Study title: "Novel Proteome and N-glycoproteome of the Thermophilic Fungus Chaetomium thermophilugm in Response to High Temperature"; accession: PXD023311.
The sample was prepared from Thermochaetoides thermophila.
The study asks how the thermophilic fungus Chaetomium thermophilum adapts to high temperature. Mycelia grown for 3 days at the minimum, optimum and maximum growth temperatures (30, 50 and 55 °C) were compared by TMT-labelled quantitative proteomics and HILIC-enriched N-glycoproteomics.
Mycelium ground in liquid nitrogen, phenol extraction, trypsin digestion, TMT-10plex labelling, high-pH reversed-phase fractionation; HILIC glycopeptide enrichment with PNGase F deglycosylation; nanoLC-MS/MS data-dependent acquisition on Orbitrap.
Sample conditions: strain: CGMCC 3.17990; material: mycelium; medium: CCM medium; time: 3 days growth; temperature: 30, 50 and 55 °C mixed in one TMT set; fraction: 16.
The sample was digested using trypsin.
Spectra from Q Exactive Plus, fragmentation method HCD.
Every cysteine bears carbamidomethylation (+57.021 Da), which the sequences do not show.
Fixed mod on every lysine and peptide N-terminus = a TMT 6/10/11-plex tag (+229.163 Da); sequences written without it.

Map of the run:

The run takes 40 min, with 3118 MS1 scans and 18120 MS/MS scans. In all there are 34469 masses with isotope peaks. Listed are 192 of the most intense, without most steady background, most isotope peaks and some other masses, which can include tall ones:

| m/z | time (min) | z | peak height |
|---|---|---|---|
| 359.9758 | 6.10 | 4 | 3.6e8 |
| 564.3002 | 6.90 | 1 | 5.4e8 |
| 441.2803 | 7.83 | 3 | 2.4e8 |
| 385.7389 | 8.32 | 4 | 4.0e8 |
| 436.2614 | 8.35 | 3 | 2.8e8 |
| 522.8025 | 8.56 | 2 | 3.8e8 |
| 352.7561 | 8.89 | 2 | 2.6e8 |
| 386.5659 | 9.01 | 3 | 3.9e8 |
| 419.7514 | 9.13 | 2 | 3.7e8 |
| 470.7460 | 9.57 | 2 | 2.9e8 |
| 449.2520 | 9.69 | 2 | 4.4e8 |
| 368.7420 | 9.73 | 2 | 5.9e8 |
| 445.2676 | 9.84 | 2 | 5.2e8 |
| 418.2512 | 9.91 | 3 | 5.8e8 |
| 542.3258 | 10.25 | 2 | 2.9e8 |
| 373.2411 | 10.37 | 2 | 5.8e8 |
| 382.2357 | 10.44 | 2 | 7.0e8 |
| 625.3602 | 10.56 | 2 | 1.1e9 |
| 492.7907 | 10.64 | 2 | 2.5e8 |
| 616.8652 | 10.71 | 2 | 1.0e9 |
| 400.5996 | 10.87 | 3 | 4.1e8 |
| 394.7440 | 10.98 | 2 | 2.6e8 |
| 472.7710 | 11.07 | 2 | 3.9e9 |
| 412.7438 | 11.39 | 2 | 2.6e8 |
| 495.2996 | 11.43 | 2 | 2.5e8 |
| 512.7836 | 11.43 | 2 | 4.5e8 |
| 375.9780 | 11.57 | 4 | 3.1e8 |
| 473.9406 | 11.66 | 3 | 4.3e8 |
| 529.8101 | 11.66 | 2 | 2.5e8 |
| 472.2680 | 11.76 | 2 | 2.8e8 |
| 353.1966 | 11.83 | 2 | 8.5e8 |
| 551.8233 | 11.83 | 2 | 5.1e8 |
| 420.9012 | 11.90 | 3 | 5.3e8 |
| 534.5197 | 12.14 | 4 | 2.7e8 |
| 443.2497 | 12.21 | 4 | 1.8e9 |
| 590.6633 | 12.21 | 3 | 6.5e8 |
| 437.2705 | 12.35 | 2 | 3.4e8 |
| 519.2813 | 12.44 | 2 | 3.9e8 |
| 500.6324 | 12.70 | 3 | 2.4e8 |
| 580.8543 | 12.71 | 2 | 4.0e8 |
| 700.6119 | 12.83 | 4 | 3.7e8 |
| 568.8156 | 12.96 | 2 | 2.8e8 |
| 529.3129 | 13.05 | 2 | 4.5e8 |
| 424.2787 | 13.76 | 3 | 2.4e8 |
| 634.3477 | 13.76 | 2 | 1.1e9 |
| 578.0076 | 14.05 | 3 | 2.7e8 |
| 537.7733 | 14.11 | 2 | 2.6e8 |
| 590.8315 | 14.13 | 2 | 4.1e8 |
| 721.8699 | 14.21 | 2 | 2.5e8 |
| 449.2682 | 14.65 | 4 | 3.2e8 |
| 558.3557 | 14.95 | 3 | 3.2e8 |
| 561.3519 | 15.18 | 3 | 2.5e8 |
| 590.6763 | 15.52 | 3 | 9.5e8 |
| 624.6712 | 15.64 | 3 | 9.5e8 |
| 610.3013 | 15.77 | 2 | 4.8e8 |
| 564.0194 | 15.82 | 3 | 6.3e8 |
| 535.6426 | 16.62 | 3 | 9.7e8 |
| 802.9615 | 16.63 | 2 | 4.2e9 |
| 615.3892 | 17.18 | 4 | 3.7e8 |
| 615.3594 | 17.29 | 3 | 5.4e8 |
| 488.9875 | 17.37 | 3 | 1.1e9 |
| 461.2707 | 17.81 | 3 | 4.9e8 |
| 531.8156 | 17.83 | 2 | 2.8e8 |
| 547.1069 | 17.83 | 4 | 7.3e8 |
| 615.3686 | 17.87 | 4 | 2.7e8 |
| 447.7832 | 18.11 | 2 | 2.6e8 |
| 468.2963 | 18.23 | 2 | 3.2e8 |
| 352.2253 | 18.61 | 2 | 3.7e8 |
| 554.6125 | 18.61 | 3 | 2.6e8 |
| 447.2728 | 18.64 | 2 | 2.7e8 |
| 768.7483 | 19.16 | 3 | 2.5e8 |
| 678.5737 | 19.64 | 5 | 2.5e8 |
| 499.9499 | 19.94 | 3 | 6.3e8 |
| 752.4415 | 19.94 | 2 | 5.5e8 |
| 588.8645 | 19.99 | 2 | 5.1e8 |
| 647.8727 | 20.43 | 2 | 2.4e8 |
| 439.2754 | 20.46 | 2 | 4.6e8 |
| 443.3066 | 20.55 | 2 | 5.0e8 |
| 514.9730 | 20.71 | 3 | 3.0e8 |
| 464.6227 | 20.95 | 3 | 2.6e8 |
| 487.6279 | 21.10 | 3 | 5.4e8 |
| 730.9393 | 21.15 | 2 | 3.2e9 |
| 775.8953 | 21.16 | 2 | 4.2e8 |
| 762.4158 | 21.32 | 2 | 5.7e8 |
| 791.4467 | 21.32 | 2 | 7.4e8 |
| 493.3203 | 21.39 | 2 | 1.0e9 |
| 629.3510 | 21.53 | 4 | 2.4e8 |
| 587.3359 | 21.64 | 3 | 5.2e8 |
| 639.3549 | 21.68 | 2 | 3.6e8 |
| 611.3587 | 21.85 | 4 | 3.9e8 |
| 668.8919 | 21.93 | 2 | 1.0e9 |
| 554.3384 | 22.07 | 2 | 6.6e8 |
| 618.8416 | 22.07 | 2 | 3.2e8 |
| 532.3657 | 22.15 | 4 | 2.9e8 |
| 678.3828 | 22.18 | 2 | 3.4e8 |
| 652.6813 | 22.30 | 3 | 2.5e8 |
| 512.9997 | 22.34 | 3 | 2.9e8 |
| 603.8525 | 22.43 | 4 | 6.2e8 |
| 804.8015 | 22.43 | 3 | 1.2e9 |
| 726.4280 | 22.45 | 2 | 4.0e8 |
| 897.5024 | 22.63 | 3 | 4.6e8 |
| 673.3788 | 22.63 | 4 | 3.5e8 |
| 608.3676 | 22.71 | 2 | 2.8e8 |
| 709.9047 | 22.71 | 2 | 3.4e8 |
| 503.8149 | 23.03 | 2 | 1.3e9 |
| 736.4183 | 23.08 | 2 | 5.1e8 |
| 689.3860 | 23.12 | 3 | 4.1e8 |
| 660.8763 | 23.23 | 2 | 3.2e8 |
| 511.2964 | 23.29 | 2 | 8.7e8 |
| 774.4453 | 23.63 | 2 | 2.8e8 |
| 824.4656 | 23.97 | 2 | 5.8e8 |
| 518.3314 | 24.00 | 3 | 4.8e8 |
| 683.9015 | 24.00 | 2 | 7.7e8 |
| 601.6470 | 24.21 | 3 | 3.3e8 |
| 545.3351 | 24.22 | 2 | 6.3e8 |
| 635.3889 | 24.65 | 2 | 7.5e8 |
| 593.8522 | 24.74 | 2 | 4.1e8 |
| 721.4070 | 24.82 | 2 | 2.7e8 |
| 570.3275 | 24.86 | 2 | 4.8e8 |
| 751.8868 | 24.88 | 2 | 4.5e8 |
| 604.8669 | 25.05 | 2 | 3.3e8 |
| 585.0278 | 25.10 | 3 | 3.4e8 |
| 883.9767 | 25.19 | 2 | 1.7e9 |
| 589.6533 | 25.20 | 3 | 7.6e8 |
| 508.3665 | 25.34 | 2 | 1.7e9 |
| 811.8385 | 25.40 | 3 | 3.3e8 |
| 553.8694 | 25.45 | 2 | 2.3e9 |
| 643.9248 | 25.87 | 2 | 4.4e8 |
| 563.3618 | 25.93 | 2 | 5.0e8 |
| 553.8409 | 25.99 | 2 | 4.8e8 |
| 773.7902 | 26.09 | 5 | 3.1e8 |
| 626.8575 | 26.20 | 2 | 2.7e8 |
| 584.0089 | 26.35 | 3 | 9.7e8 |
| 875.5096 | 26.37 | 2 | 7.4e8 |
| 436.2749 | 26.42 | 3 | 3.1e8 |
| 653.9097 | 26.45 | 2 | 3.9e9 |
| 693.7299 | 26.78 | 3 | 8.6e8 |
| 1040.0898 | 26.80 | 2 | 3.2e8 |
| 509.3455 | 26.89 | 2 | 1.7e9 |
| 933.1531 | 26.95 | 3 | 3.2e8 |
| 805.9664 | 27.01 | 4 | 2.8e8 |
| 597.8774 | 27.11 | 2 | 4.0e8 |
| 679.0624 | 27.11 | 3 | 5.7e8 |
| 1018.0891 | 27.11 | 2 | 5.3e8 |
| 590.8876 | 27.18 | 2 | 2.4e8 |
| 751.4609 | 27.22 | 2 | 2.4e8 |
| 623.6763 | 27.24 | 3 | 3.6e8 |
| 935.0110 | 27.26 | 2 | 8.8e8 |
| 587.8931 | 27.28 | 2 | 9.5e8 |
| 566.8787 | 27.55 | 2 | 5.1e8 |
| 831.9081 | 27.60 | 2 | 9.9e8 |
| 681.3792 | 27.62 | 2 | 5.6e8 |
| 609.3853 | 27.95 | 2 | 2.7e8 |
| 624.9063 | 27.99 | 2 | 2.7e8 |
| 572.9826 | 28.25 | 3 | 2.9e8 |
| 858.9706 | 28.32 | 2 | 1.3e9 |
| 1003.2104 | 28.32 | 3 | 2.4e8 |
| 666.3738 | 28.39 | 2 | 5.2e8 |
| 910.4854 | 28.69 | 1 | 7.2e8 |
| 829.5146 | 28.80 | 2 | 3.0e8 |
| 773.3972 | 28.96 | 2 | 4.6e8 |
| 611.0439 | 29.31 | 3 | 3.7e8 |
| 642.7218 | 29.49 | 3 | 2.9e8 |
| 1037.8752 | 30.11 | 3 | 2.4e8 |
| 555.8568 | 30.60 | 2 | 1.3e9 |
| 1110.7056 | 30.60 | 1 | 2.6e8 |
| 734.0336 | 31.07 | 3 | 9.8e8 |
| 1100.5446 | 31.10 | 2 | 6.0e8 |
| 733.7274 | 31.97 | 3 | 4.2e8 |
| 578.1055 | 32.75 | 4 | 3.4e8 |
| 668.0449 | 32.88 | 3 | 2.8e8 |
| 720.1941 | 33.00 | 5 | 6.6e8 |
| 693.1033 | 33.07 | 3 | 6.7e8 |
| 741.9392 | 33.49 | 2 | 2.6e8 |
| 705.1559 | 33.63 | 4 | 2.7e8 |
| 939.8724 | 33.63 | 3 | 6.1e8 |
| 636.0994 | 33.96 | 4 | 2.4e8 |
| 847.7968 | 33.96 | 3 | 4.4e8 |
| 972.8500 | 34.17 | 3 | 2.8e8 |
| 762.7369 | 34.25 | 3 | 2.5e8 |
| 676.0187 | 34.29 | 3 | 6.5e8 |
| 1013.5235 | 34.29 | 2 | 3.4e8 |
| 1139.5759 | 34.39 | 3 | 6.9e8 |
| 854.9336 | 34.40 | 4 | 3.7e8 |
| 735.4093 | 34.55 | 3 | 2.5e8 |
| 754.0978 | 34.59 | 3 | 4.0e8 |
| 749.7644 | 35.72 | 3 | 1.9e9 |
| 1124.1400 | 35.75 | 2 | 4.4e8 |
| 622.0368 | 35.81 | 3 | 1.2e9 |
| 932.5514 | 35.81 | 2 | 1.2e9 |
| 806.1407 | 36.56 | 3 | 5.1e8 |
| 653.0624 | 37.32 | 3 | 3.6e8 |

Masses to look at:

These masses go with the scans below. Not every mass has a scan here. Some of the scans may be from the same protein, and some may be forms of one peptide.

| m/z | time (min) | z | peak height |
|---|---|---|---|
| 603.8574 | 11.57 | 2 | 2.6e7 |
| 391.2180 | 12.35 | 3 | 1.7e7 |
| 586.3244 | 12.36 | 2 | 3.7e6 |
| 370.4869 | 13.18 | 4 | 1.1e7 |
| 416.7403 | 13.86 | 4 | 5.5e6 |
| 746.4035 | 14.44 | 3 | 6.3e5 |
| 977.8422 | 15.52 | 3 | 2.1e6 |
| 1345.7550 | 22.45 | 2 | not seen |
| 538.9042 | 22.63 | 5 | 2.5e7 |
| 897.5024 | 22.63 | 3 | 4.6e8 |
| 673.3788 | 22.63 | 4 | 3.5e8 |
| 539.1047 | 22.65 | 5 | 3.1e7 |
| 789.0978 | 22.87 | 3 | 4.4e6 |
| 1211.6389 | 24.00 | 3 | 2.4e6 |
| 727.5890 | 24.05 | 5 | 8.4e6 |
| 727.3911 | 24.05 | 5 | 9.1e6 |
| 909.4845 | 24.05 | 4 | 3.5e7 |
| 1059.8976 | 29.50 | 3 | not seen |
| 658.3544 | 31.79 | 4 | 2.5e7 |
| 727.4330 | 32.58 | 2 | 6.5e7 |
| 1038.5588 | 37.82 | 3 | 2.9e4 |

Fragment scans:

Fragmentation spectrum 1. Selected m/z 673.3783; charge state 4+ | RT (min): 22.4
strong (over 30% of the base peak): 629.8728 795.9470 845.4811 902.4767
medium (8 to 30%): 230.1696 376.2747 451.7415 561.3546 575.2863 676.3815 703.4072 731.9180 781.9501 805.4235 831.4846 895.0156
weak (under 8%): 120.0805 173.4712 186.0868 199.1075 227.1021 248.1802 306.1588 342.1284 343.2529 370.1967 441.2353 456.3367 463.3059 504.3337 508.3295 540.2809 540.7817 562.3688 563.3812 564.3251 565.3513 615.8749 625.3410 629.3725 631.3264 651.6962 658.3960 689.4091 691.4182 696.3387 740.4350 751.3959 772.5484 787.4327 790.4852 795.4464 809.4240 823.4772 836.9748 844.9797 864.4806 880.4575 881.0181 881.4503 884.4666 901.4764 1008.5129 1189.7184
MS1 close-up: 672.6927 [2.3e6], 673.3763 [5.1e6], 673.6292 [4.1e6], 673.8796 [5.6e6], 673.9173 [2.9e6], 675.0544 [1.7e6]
Labelled peaks: 795.9470 = b10++ | 902.4767 = y6 | 845.4811 = b11++ | 629.8728 = b7++ | 451.7415 = y6++ | 561.3546 = y3 | 676.3815 = y4 | 731.9180 = b9++ | 376.2747 = y1 | 895.0156 = b12++ | 703.4072 = b8++ | 230.1696 = intact tag | 805.4235 = y5 | 565.3513 = b6++ | 120.0805 = immonium F | 508.3295 = b5++ | 199.1075 = int PE-CO | 227.1021 = int PE | 342.1284 = int PEN(deam) | 658.3960 = b4 | 343.2529 = b1 | 884.4666 = y6-H2O | 186.0868 = int GQ | 504.3337 = y2 | 787.4327 = b10-NH3++ | 456.3367 = b2 | 836.9748 = b11-NH3++
Top hit: IISDKNEFGQVVPEN(deam)GQK (prob. 99%)

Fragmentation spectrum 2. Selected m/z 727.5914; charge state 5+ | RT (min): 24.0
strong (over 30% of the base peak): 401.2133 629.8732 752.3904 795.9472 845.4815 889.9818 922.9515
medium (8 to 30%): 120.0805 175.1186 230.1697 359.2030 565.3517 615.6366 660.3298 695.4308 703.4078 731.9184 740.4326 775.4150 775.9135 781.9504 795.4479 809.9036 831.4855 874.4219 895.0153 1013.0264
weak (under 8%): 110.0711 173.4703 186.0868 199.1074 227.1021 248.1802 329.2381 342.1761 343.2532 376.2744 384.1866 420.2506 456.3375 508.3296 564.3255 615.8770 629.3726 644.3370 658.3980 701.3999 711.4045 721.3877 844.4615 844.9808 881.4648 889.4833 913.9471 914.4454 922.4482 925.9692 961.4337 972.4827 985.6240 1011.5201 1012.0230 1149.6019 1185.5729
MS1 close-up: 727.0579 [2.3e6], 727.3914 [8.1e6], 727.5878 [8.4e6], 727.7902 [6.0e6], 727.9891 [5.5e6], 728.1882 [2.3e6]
Labelled peaks: 795.9472 = b10++ | 922.9515 = y14++ | 629.8732 = b7++ | 752.3904 = y11++ | 845.4815 = b11++ | 809.9036 = y12++ | 731.9184 = b9++ | 703.4078 = b8++ | 660.3298 = y6 | 230.1697 = intact tag | 175.1186 = y1 | 120.0805 = immonium F | 615.6366 = y14+++ | 359.2030 = y3 | 874.4219 = y13++ | 565.3517 = b6++ | 895.0153 = b12++ | 914.4454 = y14-NH3++ | 972.4827 = y15++ | 508.3296 = b5++ | 913.9471 = y14-H2O++ | 658.3980 = b4 | 199.1074 = int PE-CO | 186.0868 = int GQ | 343.2532 = b1 | 227.1021 = int PE | 342.1761 = y3-NH3 | 961.4337 = y8 | 1149.6019 = b17-NH3++ | 456.3375 = b2
Top hit: IISDKNEFGQVVPEN(deam)GQKWDATEPSR picked at isotope +1 (prob. 90%)

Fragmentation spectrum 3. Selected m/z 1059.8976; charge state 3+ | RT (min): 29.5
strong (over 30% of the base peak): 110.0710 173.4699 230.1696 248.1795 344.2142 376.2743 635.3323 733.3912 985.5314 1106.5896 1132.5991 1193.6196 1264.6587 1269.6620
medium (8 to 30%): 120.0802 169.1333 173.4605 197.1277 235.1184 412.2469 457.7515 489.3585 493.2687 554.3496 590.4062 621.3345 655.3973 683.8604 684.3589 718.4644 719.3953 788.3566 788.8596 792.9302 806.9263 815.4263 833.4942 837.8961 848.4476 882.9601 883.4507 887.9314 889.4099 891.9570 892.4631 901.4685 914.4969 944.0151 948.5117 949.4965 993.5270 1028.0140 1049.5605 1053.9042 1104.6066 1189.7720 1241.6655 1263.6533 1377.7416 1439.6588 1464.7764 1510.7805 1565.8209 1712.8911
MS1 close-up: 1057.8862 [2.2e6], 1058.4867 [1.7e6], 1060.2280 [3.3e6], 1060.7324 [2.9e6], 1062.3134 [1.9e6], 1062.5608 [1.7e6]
Labelled peaks: 985.5314 = b7 | 1132.5991 = b8 | 110.0710 = immonium H | 376.2743 = y1 | 1193.6196 = y9 | 230.1696 = intact tag | 1264.6587 = y10 | 635.3323 = b9++ | 733.3912 = b11++ | 1106.5896 = y8 | 344.2142 = b1 | 1269.6620 = b9 | 718.4644 = y4 | 914.4969 = b6 | 806.9263 = b12++ | 815.4263 = b5 | 892.4631 = b14-NH3++ | 120.0802 = immonium F | 590.4062 = y3 | 489.3585 = y2 | 684.3589 = b10++ isotope | 1464.7764 = y12 | 1104.6066 = a8 | 1049.5605 = y7 | 1377.7416 = y11 | 891.9570 = b14-H2O++ | 833.4942 = y5 | 169.1333 = int PV-CO | 554.3496 = b3 | 948.5117 = b15-H2O++ | 848.4476 = b13-H2O++ | 197.1277 = int PV | 1565.8209 = y13 | 1241.6655 = a9 | 683.8604 = b10++ | 235.1184 = int HP | 1712.8911 = y14 | 655.3973 = b4
Top hit: NPITCVAFHPVFTSLASGSEDQTIK (prob. 90%)

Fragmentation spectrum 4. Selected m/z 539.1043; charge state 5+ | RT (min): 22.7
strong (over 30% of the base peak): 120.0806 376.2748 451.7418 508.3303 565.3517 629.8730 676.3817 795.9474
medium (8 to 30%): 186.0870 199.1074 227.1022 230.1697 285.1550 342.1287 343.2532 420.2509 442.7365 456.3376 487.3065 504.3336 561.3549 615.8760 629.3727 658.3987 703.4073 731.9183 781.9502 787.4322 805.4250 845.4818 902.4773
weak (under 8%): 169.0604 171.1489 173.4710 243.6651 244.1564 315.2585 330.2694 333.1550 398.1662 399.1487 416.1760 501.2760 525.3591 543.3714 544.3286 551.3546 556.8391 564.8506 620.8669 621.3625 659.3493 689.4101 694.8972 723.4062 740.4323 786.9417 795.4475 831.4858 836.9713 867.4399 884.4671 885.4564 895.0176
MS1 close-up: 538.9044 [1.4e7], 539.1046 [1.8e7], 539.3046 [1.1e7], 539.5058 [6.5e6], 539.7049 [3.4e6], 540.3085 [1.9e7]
Labelled peaks: 629.8730 = b7++ | 795.9474 = b10++ | 376.2748 = y1 | 565.3517 = b6++ | 120.0806 = immonium F | 451.7418 = y6++ | 508.3303 = b5++ | 676.3817 = y4 | 902.4773 = y6 | 731.9183 = b9++ | 561.3549 = y3 | 845.4818 = b11++ | 230.1697 = intact tag | 703.4073 = b8++ | 186.0870 = int GQ | 227.1022 = int PE | 285.1550 = int GQV | 343.2532 = b1 | 504.3336 = y2 | 199.1074 = int PE-CO | 805.4250 = y5 | 658.3987 = b4 | 787.4322 = b10-NH3++ | 456.3376 = b2 | 487.3065 = y2-NH3 | 342.1287 = int PEN(deam) | 442.7365 = y6-H2O++ | 544.3286 = y3-NH3 | 895.0176 = b12++ | 884.4671 = y6-H2O | 244.1564 = y2-NH3++ | 659.3493 = y4-NH3 | 501.2760 = y7++ | 333.1550 = int FGQ | 885.4564 = y6-NH3 | 399.1487 = int PEN(deam)G | 694.8972 = b8-NH3++ | 836.9713 = b11-NH3++ | 621.3625 = b7-NH3++ | 620.8669 = b7-H2O++ | 786.9417 = b10-H2O++ | 315.2585 = a1 | 556.8391 = b6-NH3++ | 525.3591 = b3-H2O | 543.3714 = b3 | 723.4062 = b9-NH3++
Top hit: IISDKNEFGQVVPEN(deam)GQK picked at isotope +1 (prob. 90%)

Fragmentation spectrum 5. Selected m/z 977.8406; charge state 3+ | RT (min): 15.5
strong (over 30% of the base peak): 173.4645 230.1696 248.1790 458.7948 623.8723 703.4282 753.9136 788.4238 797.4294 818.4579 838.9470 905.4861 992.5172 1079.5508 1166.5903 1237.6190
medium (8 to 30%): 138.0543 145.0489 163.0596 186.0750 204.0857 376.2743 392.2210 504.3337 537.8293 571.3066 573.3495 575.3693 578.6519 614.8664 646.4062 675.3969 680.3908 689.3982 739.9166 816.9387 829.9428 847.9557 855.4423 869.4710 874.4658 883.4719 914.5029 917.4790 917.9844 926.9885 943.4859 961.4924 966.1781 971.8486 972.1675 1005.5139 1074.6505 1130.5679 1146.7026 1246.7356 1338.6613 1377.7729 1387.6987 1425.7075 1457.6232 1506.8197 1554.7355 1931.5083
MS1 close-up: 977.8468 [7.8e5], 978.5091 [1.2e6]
Labelled peaks: no ion series assigned
Top hit: none found

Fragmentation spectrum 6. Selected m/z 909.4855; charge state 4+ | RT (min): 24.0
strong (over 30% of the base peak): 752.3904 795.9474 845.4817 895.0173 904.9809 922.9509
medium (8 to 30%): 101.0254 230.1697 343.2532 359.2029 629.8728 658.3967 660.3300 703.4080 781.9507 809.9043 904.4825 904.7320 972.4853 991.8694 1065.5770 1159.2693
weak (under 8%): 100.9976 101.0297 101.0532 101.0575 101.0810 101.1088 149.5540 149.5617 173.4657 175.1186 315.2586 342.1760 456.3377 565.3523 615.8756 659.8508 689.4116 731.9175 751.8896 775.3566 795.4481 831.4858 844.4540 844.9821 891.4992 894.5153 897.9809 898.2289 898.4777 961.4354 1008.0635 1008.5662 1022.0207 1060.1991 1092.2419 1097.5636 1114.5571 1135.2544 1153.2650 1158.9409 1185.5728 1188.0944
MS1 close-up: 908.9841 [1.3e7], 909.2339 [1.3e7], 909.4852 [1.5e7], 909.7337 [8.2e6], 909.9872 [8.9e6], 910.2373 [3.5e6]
Labelled peaks: 752.3904 = y11++ | 895.0173 = b12++ | 845.4817 = b11++ | 795.9474 = b10++ | 904.9809 = p-NH3++++ isotope | 922.9509 = y14++ | 660.3300 = y6 | 904.7320 = p-NH3++++ | 1065.5770 = b15++ | 359.2029 = y3 | 230.1697 = intact tag | 809.9043 = y12++ | 658.3967 = b4 | 629.8728 = b7++ | 343.2532 = b1 | 991.8694 = b20+++ | 703.4080 = b8++ | 972.4853 = y15++ | 904.4825 = p-H2O++++ | 731.9175 = b9++ | 342.1760 = y3-NH3 | 175.1186 = y1 | 1092.2419 = b23+++ | 456.3377 = b2 | 315.2586 = a1 | 961.4354 = y8 | 1008.5662 = b14++ isotope | 1097.5636 = y25+++ | 565.3523 = b6++ | 1022.0207 = y16++ | 1114.5571 = y18++ | 891.4992 = b18+++ | 1188.0944 = y19++ | 775.3566 = y7 | 1008.0635 = b14++ | 659.8508 = y9++
Top hit: IISDKNEFGQVVPEN(deam)GQKWDATEPSR picked at isotope +2 (prob. 90%)

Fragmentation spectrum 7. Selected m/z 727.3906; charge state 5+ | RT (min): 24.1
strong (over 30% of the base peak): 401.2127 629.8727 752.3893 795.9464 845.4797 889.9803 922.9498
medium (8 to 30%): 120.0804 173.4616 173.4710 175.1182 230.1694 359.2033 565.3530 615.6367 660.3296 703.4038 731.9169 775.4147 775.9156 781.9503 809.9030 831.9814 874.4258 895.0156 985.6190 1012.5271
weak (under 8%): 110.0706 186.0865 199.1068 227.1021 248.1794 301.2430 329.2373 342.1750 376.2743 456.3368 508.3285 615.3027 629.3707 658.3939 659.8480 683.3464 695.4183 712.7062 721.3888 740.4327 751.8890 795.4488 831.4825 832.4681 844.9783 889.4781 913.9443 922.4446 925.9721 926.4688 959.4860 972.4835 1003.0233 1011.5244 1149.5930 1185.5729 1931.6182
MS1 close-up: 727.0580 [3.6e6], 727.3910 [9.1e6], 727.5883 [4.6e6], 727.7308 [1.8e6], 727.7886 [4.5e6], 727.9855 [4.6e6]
Relative to scan 1, the neutral mass is about 942.43 Da heavier. Recurring here: that scan's b5++, b6++, b7++, b8++, b9++, b10++, b11++ and b12++. Shifted by that mass, divided by the ion's charge: scan 1's y6++ to 922.9498 (y14++ here).
Labelled peaks: 795.9464 = b10++ | 922.9498 = y14++ | 629.8727 = b7++ | 845.4797 = b11++ | 752.3893 = y11++ | 809.9030 = y12++ | 731.9169 = b9++ | 660.3296 = y6 | 703.4038 = b8++ | 230.1694 = intact tag | 175.1182 = y1 | 874.4258 = y13++ | 615.6367 = y14+++ | 895.0156 = b12++ | 120.0804 = immonium F | 565.3530 = b6++ | 359.2033 = y3 | 972.4835 = y15++ | 508.3285 = b5++ | 913.9443 = y14-H2O++ | 1149.5930 = b17-NH3++ | 227.1021 = int PE | 456.3368 = b2 | 199.1068 = int PE-CO | 659.8480 = y9++ | 342.1750 = y3-NH3 | 658.3939 = b4 | 186.0865 = int GQ
Top hit: IISDKNEFGQVVPEN(deam)GQKWDATEPSR (prob. 98%)

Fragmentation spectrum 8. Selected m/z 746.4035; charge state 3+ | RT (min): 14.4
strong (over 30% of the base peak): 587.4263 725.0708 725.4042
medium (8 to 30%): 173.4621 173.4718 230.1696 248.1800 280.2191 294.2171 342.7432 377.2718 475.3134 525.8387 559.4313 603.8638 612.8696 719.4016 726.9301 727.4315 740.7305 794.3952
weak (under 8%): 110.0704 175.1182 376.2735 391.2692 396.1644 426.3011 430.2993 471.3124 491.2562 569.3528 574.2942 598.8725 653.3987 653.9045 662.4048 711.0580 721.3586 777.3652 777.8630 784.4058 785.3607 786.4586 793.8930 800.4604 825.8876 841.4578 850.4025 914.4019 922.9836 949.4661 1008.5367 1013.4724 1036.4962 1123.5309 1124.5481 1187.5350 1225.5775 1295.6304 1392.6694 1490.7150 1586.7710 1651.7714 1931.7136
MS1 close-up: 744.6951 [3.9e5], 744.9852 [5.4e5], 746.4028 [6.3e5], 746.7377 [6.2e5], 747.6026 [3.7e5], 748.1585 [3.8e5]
Labelled peaks: 725.4042 = p-CH4SO+++ isotope | 725.0708 = p-CH4SO+++ | 587.4263 = b1 | 230.1696 = intact tag | 727.4315 = b10++ isotope | 294.2171 = b1++ | 612.8696 = b8++ | 603.8638 = b8-H2O++ | 475.3134 = b5++ | 726.9301 = b10++ | 794.3952 = y16-CH4SO++ isotope | 342.7432 = b2++ | 525.8387 = b6++ | 740.7305 = p-NH3+++ | 559.4313 = a1 | 1586.7710 = y16-CH4SO | 850.4025 = y8-CH4SO | 721.3586 = y7-CH4SO | 569.3528 = b7++ | 574.2942 = y6-CH4SO | 175.1182 = y1 | 793.8930 = y16-CH4SO++ | 1392.6694 = y14-CH4SO | 914.4019 = y8 | 662.4048 = b9++ | 825.8876 = y16++ | 1013.4724 = y9 | 491.2562 = y5 | 800.4604 = b11++ | 949.4661 = y9-CH4SO | 785.3607 = y7 | 1187.5350 = y11 | 1123.5309 = y11-CH4SO | 391.2692 = b3++ | 777.3652 = y15++ | 653.9045 = b9-H2O++ isotope | 653.3987 = b9-H2O++
Top hit: KPPPATSSVEFM(ox)ATGSR (prob. 99%)

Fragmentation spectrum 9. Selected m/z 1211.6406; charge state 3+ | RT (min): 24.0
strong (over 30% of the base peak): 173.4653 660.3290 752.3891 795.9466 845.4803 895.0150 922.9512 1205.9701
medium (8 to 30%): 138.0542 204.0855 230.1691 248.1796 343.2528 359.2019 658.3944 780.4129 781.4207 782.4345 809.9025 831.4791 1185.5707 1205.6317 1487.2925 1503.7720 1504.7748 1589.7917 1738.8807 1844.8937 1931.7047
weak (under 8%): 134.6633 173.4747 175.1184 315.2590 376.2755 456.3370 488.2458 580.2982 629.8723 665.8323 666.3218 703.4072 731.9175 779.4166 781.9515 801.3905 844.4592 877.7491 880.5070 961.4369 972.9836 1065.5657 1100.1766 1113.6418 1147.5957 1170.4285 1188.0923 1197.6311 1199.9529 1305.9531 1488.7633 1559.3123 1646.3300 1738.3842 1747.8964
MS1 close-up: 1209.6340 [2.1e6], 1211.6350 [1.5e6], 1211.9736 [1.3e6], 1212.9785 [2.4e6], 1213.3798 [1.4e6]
Same neutral mass as scan 7, in a different charge state and at about the same time. Recurring here: that scan's b11++, b12++, y1, y3, y6, y11++, y12++ and y14++.
Labelled peaks: 752.3891 = y11++ | 845.4803 = b11++ | 895.0150 = b12++ | 795.9466 = b10++ | 660.3290 = y6 | 1205.9701 = p-NH3+++ | 922.9512 = y14++ | 230.1691 = intact tag | 359.2019 = y3 | 809.9025 = y12++ | 343.2528 = b1 | 1487.2925 = b20++ | 1205.6317 = p-H2O+++ | 658.3944 = b4 | 1504.7748 = y11 isotope | 1503.7720 = y11 | 1844.8937 = y14 | 703.4072 = b8++ | 731.9175 = b9++ | 1188.0923 = y19++ | 456.3370 = b2 | 801.3905 = y12-NH3++ | 629.8723 = b7++ | 488.2458 = y4 | 961.4369 = y8 | 1065.5657 = b15++ | 315.2590 = a1 | 175.1184 = y1
Top hit: IISDKNEFGQVVPEN(deam)GQKWDATEPSR (prob. 99%)

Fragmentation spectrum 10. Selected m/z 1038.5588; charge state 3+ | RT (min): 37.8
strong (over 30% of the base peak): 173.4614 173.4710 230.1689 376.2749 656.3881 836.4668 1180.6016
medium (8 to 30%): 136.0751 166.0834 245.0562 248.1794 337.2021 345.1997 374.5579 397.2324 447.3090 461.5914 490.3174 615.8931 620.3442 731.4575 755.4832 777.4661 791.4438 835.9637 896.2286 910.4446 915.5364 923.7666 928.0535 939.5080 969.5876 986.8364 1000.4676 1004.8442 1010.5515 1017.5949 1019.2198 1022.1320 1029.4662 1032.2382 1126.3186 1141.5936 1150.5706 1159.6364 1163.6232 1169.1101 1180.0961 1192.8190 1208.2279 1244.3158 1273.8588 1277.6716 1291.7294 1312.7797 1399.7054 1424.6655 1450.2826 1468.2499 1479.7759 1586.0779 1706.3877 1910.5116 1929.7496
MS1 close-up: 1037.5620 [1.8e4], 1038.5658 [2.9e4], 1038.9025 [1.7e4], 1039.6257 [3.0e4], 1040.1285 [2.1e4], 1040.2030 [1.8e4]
Labelled peaks: no ion series assigned
Top hit: not identified

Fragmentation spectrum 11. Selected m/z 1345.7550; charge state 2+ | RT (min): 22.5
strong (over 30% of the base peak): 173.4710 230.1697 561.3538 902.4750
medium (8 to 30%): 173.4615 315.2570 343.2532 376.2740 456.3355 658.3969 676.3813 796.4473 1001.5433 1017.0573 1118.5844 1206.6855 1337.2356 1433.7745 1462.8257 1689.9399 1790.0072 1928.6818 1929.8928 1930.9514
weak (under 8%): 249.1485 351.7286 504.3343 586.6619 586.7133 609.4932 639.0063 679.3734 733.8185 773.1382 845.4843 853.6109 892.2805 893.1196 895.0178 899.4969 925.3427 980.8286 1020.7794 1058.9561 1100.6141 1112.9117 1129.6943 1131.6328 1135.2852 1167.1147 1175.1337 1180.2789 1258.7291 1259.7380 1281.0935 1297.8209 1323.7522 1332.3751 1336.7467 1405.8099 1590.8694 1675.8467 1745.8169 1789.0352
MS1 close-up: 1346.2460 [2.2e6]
Same neutral mass as scan 1, at another charge and at about the same time. The peaks in common include that scan's b4, b11++, b12++, y1, y2, y3, y4 and y6.
Labelled peaks: 902.4750 = y6 | 561.3538 = y3 | 230.1697 = intact tag | 676.3813 = y4 | 1001.5433 = y7 | 376.2740 = y1 | 343.2532 = b1 | 1337.2356 = p-NH3++ | 658.3969 = b4 | 1017.0573 = y14++ | 456.3355 = b2 | 1689.9399 = b11 | 315.2570 = a1 | 1462.8257 = b9 | 845.4843 = b11++ | 895.0178 = b12++ | 1259.7380 = b7 isotope | 1100.6141 = y8 | 1336.7467 = p-H2O++ | 1258.7291 = b7 | 1405.8099 = b8 | 1590.8694 = b10 | 1129.6943 = b6 | 1789.0352 = b12 | 1675.8467 = y13 | 504.3343 = y2
Top hit: IISDKNEFGQVVPEN(deam)GQK (prob. 99%)

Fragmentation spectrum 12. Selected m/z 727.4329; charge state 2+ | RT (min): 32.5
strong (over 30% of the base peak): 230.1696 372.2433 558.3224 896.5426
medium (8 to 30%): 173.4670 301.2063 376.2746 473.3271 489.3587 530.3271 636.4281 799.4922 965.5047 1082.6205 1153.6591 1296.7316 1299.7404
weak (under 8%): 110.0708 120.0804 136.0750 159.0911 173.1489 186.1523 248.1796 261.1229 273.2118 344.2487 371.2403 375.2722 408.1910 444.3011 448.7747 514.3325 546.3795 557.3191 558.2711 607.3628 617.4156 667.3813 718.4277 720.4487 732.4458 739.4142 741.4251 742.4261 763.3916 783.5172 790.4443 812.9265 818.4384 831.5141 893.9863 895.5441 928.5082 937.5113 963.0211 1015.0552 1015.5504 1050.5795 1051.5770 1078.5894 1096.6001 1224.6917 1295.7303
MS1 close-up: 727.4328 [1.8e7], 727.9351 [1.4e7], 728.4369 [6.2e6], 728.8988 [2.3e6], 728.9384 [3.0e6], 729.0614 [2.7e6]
Labelled peaks: 896.5426 = y5 | 372.2433 = b2 | 558.3224 = b3 | 230.1696 = intact tag | 376.2746 = y1 | 530.3271 = a3 | 301.2063 = b1 | 1082.6205 = y6 | 636.4281 = y3 | 489.3587 = y2 | 1153.6591 = y7 | 965.5047 = b6 | 799.4922 = y4 | 344.2487 = a2 | 273.2118 = a1 | 818.4384 = b5 | 1078.5894 = b7 | 159.0911 = immonium W | 120.0804 = immonium F | 937.5113 = a6 | 408.1910 = int PYF | 790.4443 = a5 | 261.1229 = int PY | 136.0750 = immonium Y | 448.7747 = y5++ | 718.4277 = p-H2O++
Top hit: AAWPYFLK (prob. 99%)

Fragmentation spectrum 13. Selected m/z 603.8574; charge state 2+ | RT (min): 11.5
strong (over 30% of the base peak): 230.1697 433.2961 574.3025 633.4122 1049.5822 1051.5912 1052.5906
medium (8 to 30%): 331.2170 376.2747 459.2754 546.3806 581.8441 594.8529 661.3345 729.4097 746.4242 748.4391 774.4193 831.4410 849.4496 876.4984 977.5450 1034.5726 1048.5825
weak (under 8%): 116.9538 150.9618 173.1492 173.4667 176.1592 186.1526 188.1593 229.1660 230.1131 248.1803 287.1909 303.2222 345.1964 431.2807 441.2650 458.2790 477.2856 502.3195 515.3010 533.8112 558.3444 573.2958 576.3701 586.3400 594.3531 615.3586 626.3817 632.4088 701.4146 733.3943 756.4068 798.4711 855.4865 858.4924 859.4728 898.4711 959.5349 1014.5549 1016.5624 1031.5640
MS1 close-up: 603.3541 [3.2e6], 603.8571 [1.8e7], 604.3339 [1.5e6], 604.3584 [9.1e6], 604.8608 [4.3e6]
Labelled peaks: 633.4122 = y4 | 574.3025 = b3 | 230.1697 = intact tag | 433.2961 = y2 | 594.8529 = p-H2O++ | 876.4984 = y6 | 331.2170 = b1 | 661.3345 = b4 | 748.4391 = y5 | 774.4193 = b5 | 459.2754 = b2 | 546.3806 = y3 | 376.2747 = y1 | 746.4242 = a5 | 831.4410 = b6 | 303.2222 = a1 | 859.4728 = y6-NH3 | 431.2807 = a2 | 441.2650 = b2-H2O | 858.4924 = y6-H2O | 756.4068 = b5-H2O
Top hit: TQDSIGK (prob. 99%)

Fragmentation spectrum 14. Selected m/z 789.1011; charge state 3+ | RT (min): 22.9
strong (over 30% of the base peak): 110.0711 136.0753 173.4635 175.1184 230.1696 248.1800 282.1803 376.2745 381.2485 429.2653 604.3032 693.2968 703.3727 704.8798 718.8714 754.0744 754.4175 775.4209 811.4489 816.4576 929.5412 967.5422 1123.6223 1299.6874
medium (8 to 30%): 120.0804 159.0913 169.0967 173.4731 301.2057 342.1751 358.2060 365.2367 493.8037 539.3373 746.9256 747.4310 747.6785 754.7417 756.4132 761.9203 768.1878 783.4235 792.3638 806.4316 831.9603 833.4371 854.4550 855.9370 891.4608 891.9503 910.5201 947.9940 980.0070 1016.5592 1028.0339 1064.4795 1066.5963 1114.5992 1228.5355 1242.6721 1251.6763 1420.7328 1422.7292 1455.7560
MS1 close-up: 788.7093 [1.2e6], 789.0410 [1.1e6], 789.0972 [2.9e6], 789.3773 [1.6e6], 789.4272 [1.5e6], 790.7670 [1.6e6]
Labelled peaks: 230.1696 = intact tag | 929.5412 = y9 | 754.4175 = b6 | 816.4576 = y8 | 703.3727 = y7 | 811.4489 = b7 | 110.0711 = immonium H | 718.8714 = b13++ | 604.3032 = y6 | 282.1803 = int API | 1123.6223 = y11 | 429.2653 = b3 | 967.5422 = b9 | 775.4209 = b14++ | 175.1184 = y1 | 1299.6874 = b12 | 910.5201 = b8 | 120.0804 = immonium F | 1242.6721 = b11 | 169.0967 = int AP | 806.4316 = y16++ | 783.4235 = p-NH3+++ | 831.9603 = b15++ | 1066.5963 = y10 | 1114.5992 = b10 | 1251.6763 = y12 | 342.1751 = y3-NH3 | 1455.7560 = y14 | 301.2057 = b1
Top hit: AGAPIDGVGFQGHLIVGSTPSR (prob. 99%)

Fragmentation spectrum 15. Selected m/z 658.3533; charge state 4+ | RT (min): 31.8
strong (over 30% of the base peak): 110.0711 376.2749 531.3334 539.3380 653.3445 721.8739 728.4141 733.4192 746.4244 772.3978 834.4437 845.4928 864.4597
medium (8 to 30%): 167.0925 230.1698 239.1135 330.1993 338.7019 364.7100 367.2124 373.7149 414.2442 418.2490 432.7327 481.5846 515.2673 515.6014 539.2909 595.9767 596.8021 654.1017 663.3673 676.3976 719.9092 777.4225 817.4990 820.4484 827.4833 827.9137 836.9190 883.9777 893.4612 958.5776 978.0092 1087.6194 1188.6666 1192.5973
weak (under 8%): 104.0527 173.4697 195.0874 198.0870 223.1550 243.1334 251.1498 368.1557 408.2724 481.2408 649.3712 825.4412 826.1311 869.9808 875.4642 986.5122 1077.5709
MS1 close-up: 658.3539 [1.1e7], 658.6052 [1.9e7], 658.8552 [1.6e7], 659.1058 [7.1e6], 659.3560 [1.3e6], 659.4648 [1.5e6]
Labelled peaks: 539.3380 = y2 | 746.4244 = b5 | 110.0711 = immonium H | 733.4192 = y4 | 845.4928 = b6 | 376.2749 = y1 | 531.3334 = b3 | 728.4141 = b5-H2O | 721.8739 = y10++ | 653.3445 = y9++ | 834.4437 = b13++ | 864.4597 = y5 | 772.3978 = y11++ | 836.9190 = y12++ | 338.7019 = y3++ | 893.4612 = y13++ | 596.8021 = y8++ | 676.3976 = y3 | 883.9777 = b14++ | 418.2490 = b2 | 777.4225 = b12++ | 1192.5973 = y8 | 230.1698 = intact tag | 481.5846 = y10+++ | 958.5776 = b7 | 1087.6194 = b8 | 367.2124 = y4++ | 978.0092 = b16++ | 654.1017 = p-NH3++++ | 239.1135 = int TH | 663.3673 = b10++ | 827.4833 = b6-H2O | 827.9137 = y12-H2O++ | 515.6014 = y11+++ isotope | 719.9092 = b11++ | 432.7327 = y5++ | 167.0925 = int GH-CO | 515.2673 = y11+++ | 817.4990 = a6 | 595.9767 = y13+++ | 539.2909 = y7++ | 1188.6666 = b9 | 368.1557 = int ETH | 195.0874 = int GH | 481.2408 = int IETH | 1077.5709 = y7 | 986.5122 = y15++ | 825.4412 = b13-H2O++ | 223.1550 = int HI-CO | 875.4642 = b14-NH3++ | 243.1334 = int IE | 104.0527 = immonium M | 251.1498 = int HI
Top hit: STLQSVIETHIN(deam)NVMGHYK (prob. 99%)

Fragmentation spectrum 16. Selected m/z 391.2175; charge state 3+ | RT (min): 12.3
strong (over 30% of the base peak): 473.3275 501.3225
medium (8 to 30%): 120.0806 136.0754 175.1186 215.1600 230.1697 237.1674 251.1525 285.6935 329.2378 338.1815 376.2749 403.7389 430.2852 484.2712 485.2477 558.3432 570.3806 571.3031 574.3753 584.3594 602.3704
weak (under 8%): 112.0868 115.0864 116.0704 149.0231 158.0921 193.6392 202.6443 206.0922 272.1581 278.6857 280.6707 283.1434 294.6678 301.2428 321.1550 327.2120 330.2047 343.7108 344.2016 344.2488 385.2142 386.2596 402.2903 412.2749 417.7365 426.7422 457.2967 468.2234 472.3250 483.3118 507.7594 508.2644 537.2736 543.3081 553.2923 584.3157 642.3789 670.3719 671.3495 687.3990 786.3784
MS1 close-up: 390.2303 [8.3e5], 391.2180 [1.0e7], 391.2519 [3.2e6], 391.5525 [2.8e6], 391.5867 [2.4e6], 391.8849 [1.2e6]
Labelled peaks: 485.2477 = y3 | 230.1697 = intact tag | 136.0754 = immonium Y | 120.0806 = immonium F | 175.1186 = y1 | 571.3031 = b3-NH3 | 484.2712 = b2-NH3 | 338.1815 = y2 | 251.1525 = b2++ | 671.3495 = y5 | 417.7365 = b5++ | 321.1550 = y2-NH3 | 294.6678 = b3++ | 158.0921 = y1-NH3 | 193.6392 = b1++ | 344.2016 = b4++ | 786.3784 = y6 | 584.3157 = y4 | 670.3719 = b4-NH3 | 112.0868 = immonium R-NH3 | 468.2234 = y3-NH3 | 687.3990 = b4 | 385.2142 = p-H2O+++
Top hit: RDSVFYR (prob. 99%)

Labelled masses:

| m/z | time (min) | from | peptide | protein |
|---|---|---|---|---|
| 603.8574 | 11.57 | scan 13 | TQDSIGK | Peroxisomal hydratase-dehydrogenase-epimerase (G0S3V4) |
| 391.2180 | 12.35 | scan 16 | RDSVFYR | Beta-xylanase (G0SBF1) |
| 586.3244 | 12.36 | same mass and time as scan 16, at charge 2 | RDSVFYR | Beta-xylanase (G0SBF1) |
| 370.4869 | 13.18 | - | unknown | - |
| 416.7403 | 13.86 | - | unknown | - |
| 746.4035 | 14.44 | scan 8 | KPPPATSSVEFM(ox)ATGSR | PAC1 |
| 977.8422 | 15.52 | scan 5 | unknown | - |
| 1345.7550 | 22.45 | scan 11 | IISDKNEFGQVVPEN(deam)GQK | Beta-xylanase (G0SBF1) |
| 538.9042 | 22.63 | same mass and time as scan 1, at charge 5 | IISDKNEFGQVVPEN(deam)GQK | Beta-xylanase (G0SBF1) |
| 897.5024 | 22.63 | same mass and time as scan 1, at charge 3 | IISDKNEFGQVVPEN(deam)GQK | Beta-xylanase (G0SBF1) |
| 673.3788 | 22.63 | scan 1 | IISDKNEFGQVVPEN(deam)GQK | Beta-xylanase (G0SBF1) |
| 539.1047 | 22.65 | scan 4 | IISDKNEFGQVVPEN(deam)GQK picked at isotope +1 | Beta-xylanase (G0SBF1) |
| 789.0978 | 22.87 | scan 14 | AGAPIDGVGFQGHLIVGSTPSR | Beta-xylanase (G0SBF1) |
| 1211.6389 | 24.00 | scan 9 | IISDKNEFGQVVPEN(deam)GQKWDATEPSR | Beta-xylanase (G0SBF1) |
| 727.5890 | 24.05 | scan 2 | IISDKNEFGQVVPEN(deam)GQKWDATEPSR picked at isotope +1 | Beta-xylanase (G0SBF1) |
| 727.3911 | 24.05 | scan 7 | IISDKNEFGQVVPEN(deam)GQKWDATEPSR | Beta-xylanase (G0SBF1) |
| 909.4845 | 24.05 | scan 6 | IISDKNEFGQVVPEN(deam)GQKWDATEPSR picked at isotope +2 | Beta-xylanase (G0SBF1) |
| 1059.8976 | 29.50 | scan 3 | NPITCVAFHPVFTSLASGSEDQTIK | PAC1 |
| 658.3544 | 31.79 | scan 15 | STLQSVIETHIN(deam)NVMGHYK | Beta-xylanase (G0SBF1) |
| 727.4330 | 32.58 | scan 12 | AAWPYFLK | Peroxisomal hydratase-dehydrogenase-epimerase (G0S3V4) |
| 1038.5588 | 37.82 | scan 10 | unknown | - |

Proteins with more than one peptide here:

- Scans 1, 2, 4, 6, 7, 9, 11, 14, 15 and 16: 5 peptides of Beta-xylanase (CTHT_0050050, G0SBF1, Chaetomium thermophilum). These scans cover residues 51-76, 121-139, 159-165 and 215-236 of its 628 residues.
- Scans 3 and 8: 2 peptides of Nuclear distribution protein PAC1 (PAC1, G0S3A8, Chaetomium thermophilum). These scans cover residues 115-139 and 318-334 of its 462 residues.
- Scans 12 and 13: 2 peptides of Peroxisomal hydratase-dehydrogenase-epimerase (CTHT_0039010, G0S3V4, Chaetomium thermophilum). These scans cover residues 426-433 and 583-589 of its 892 residues.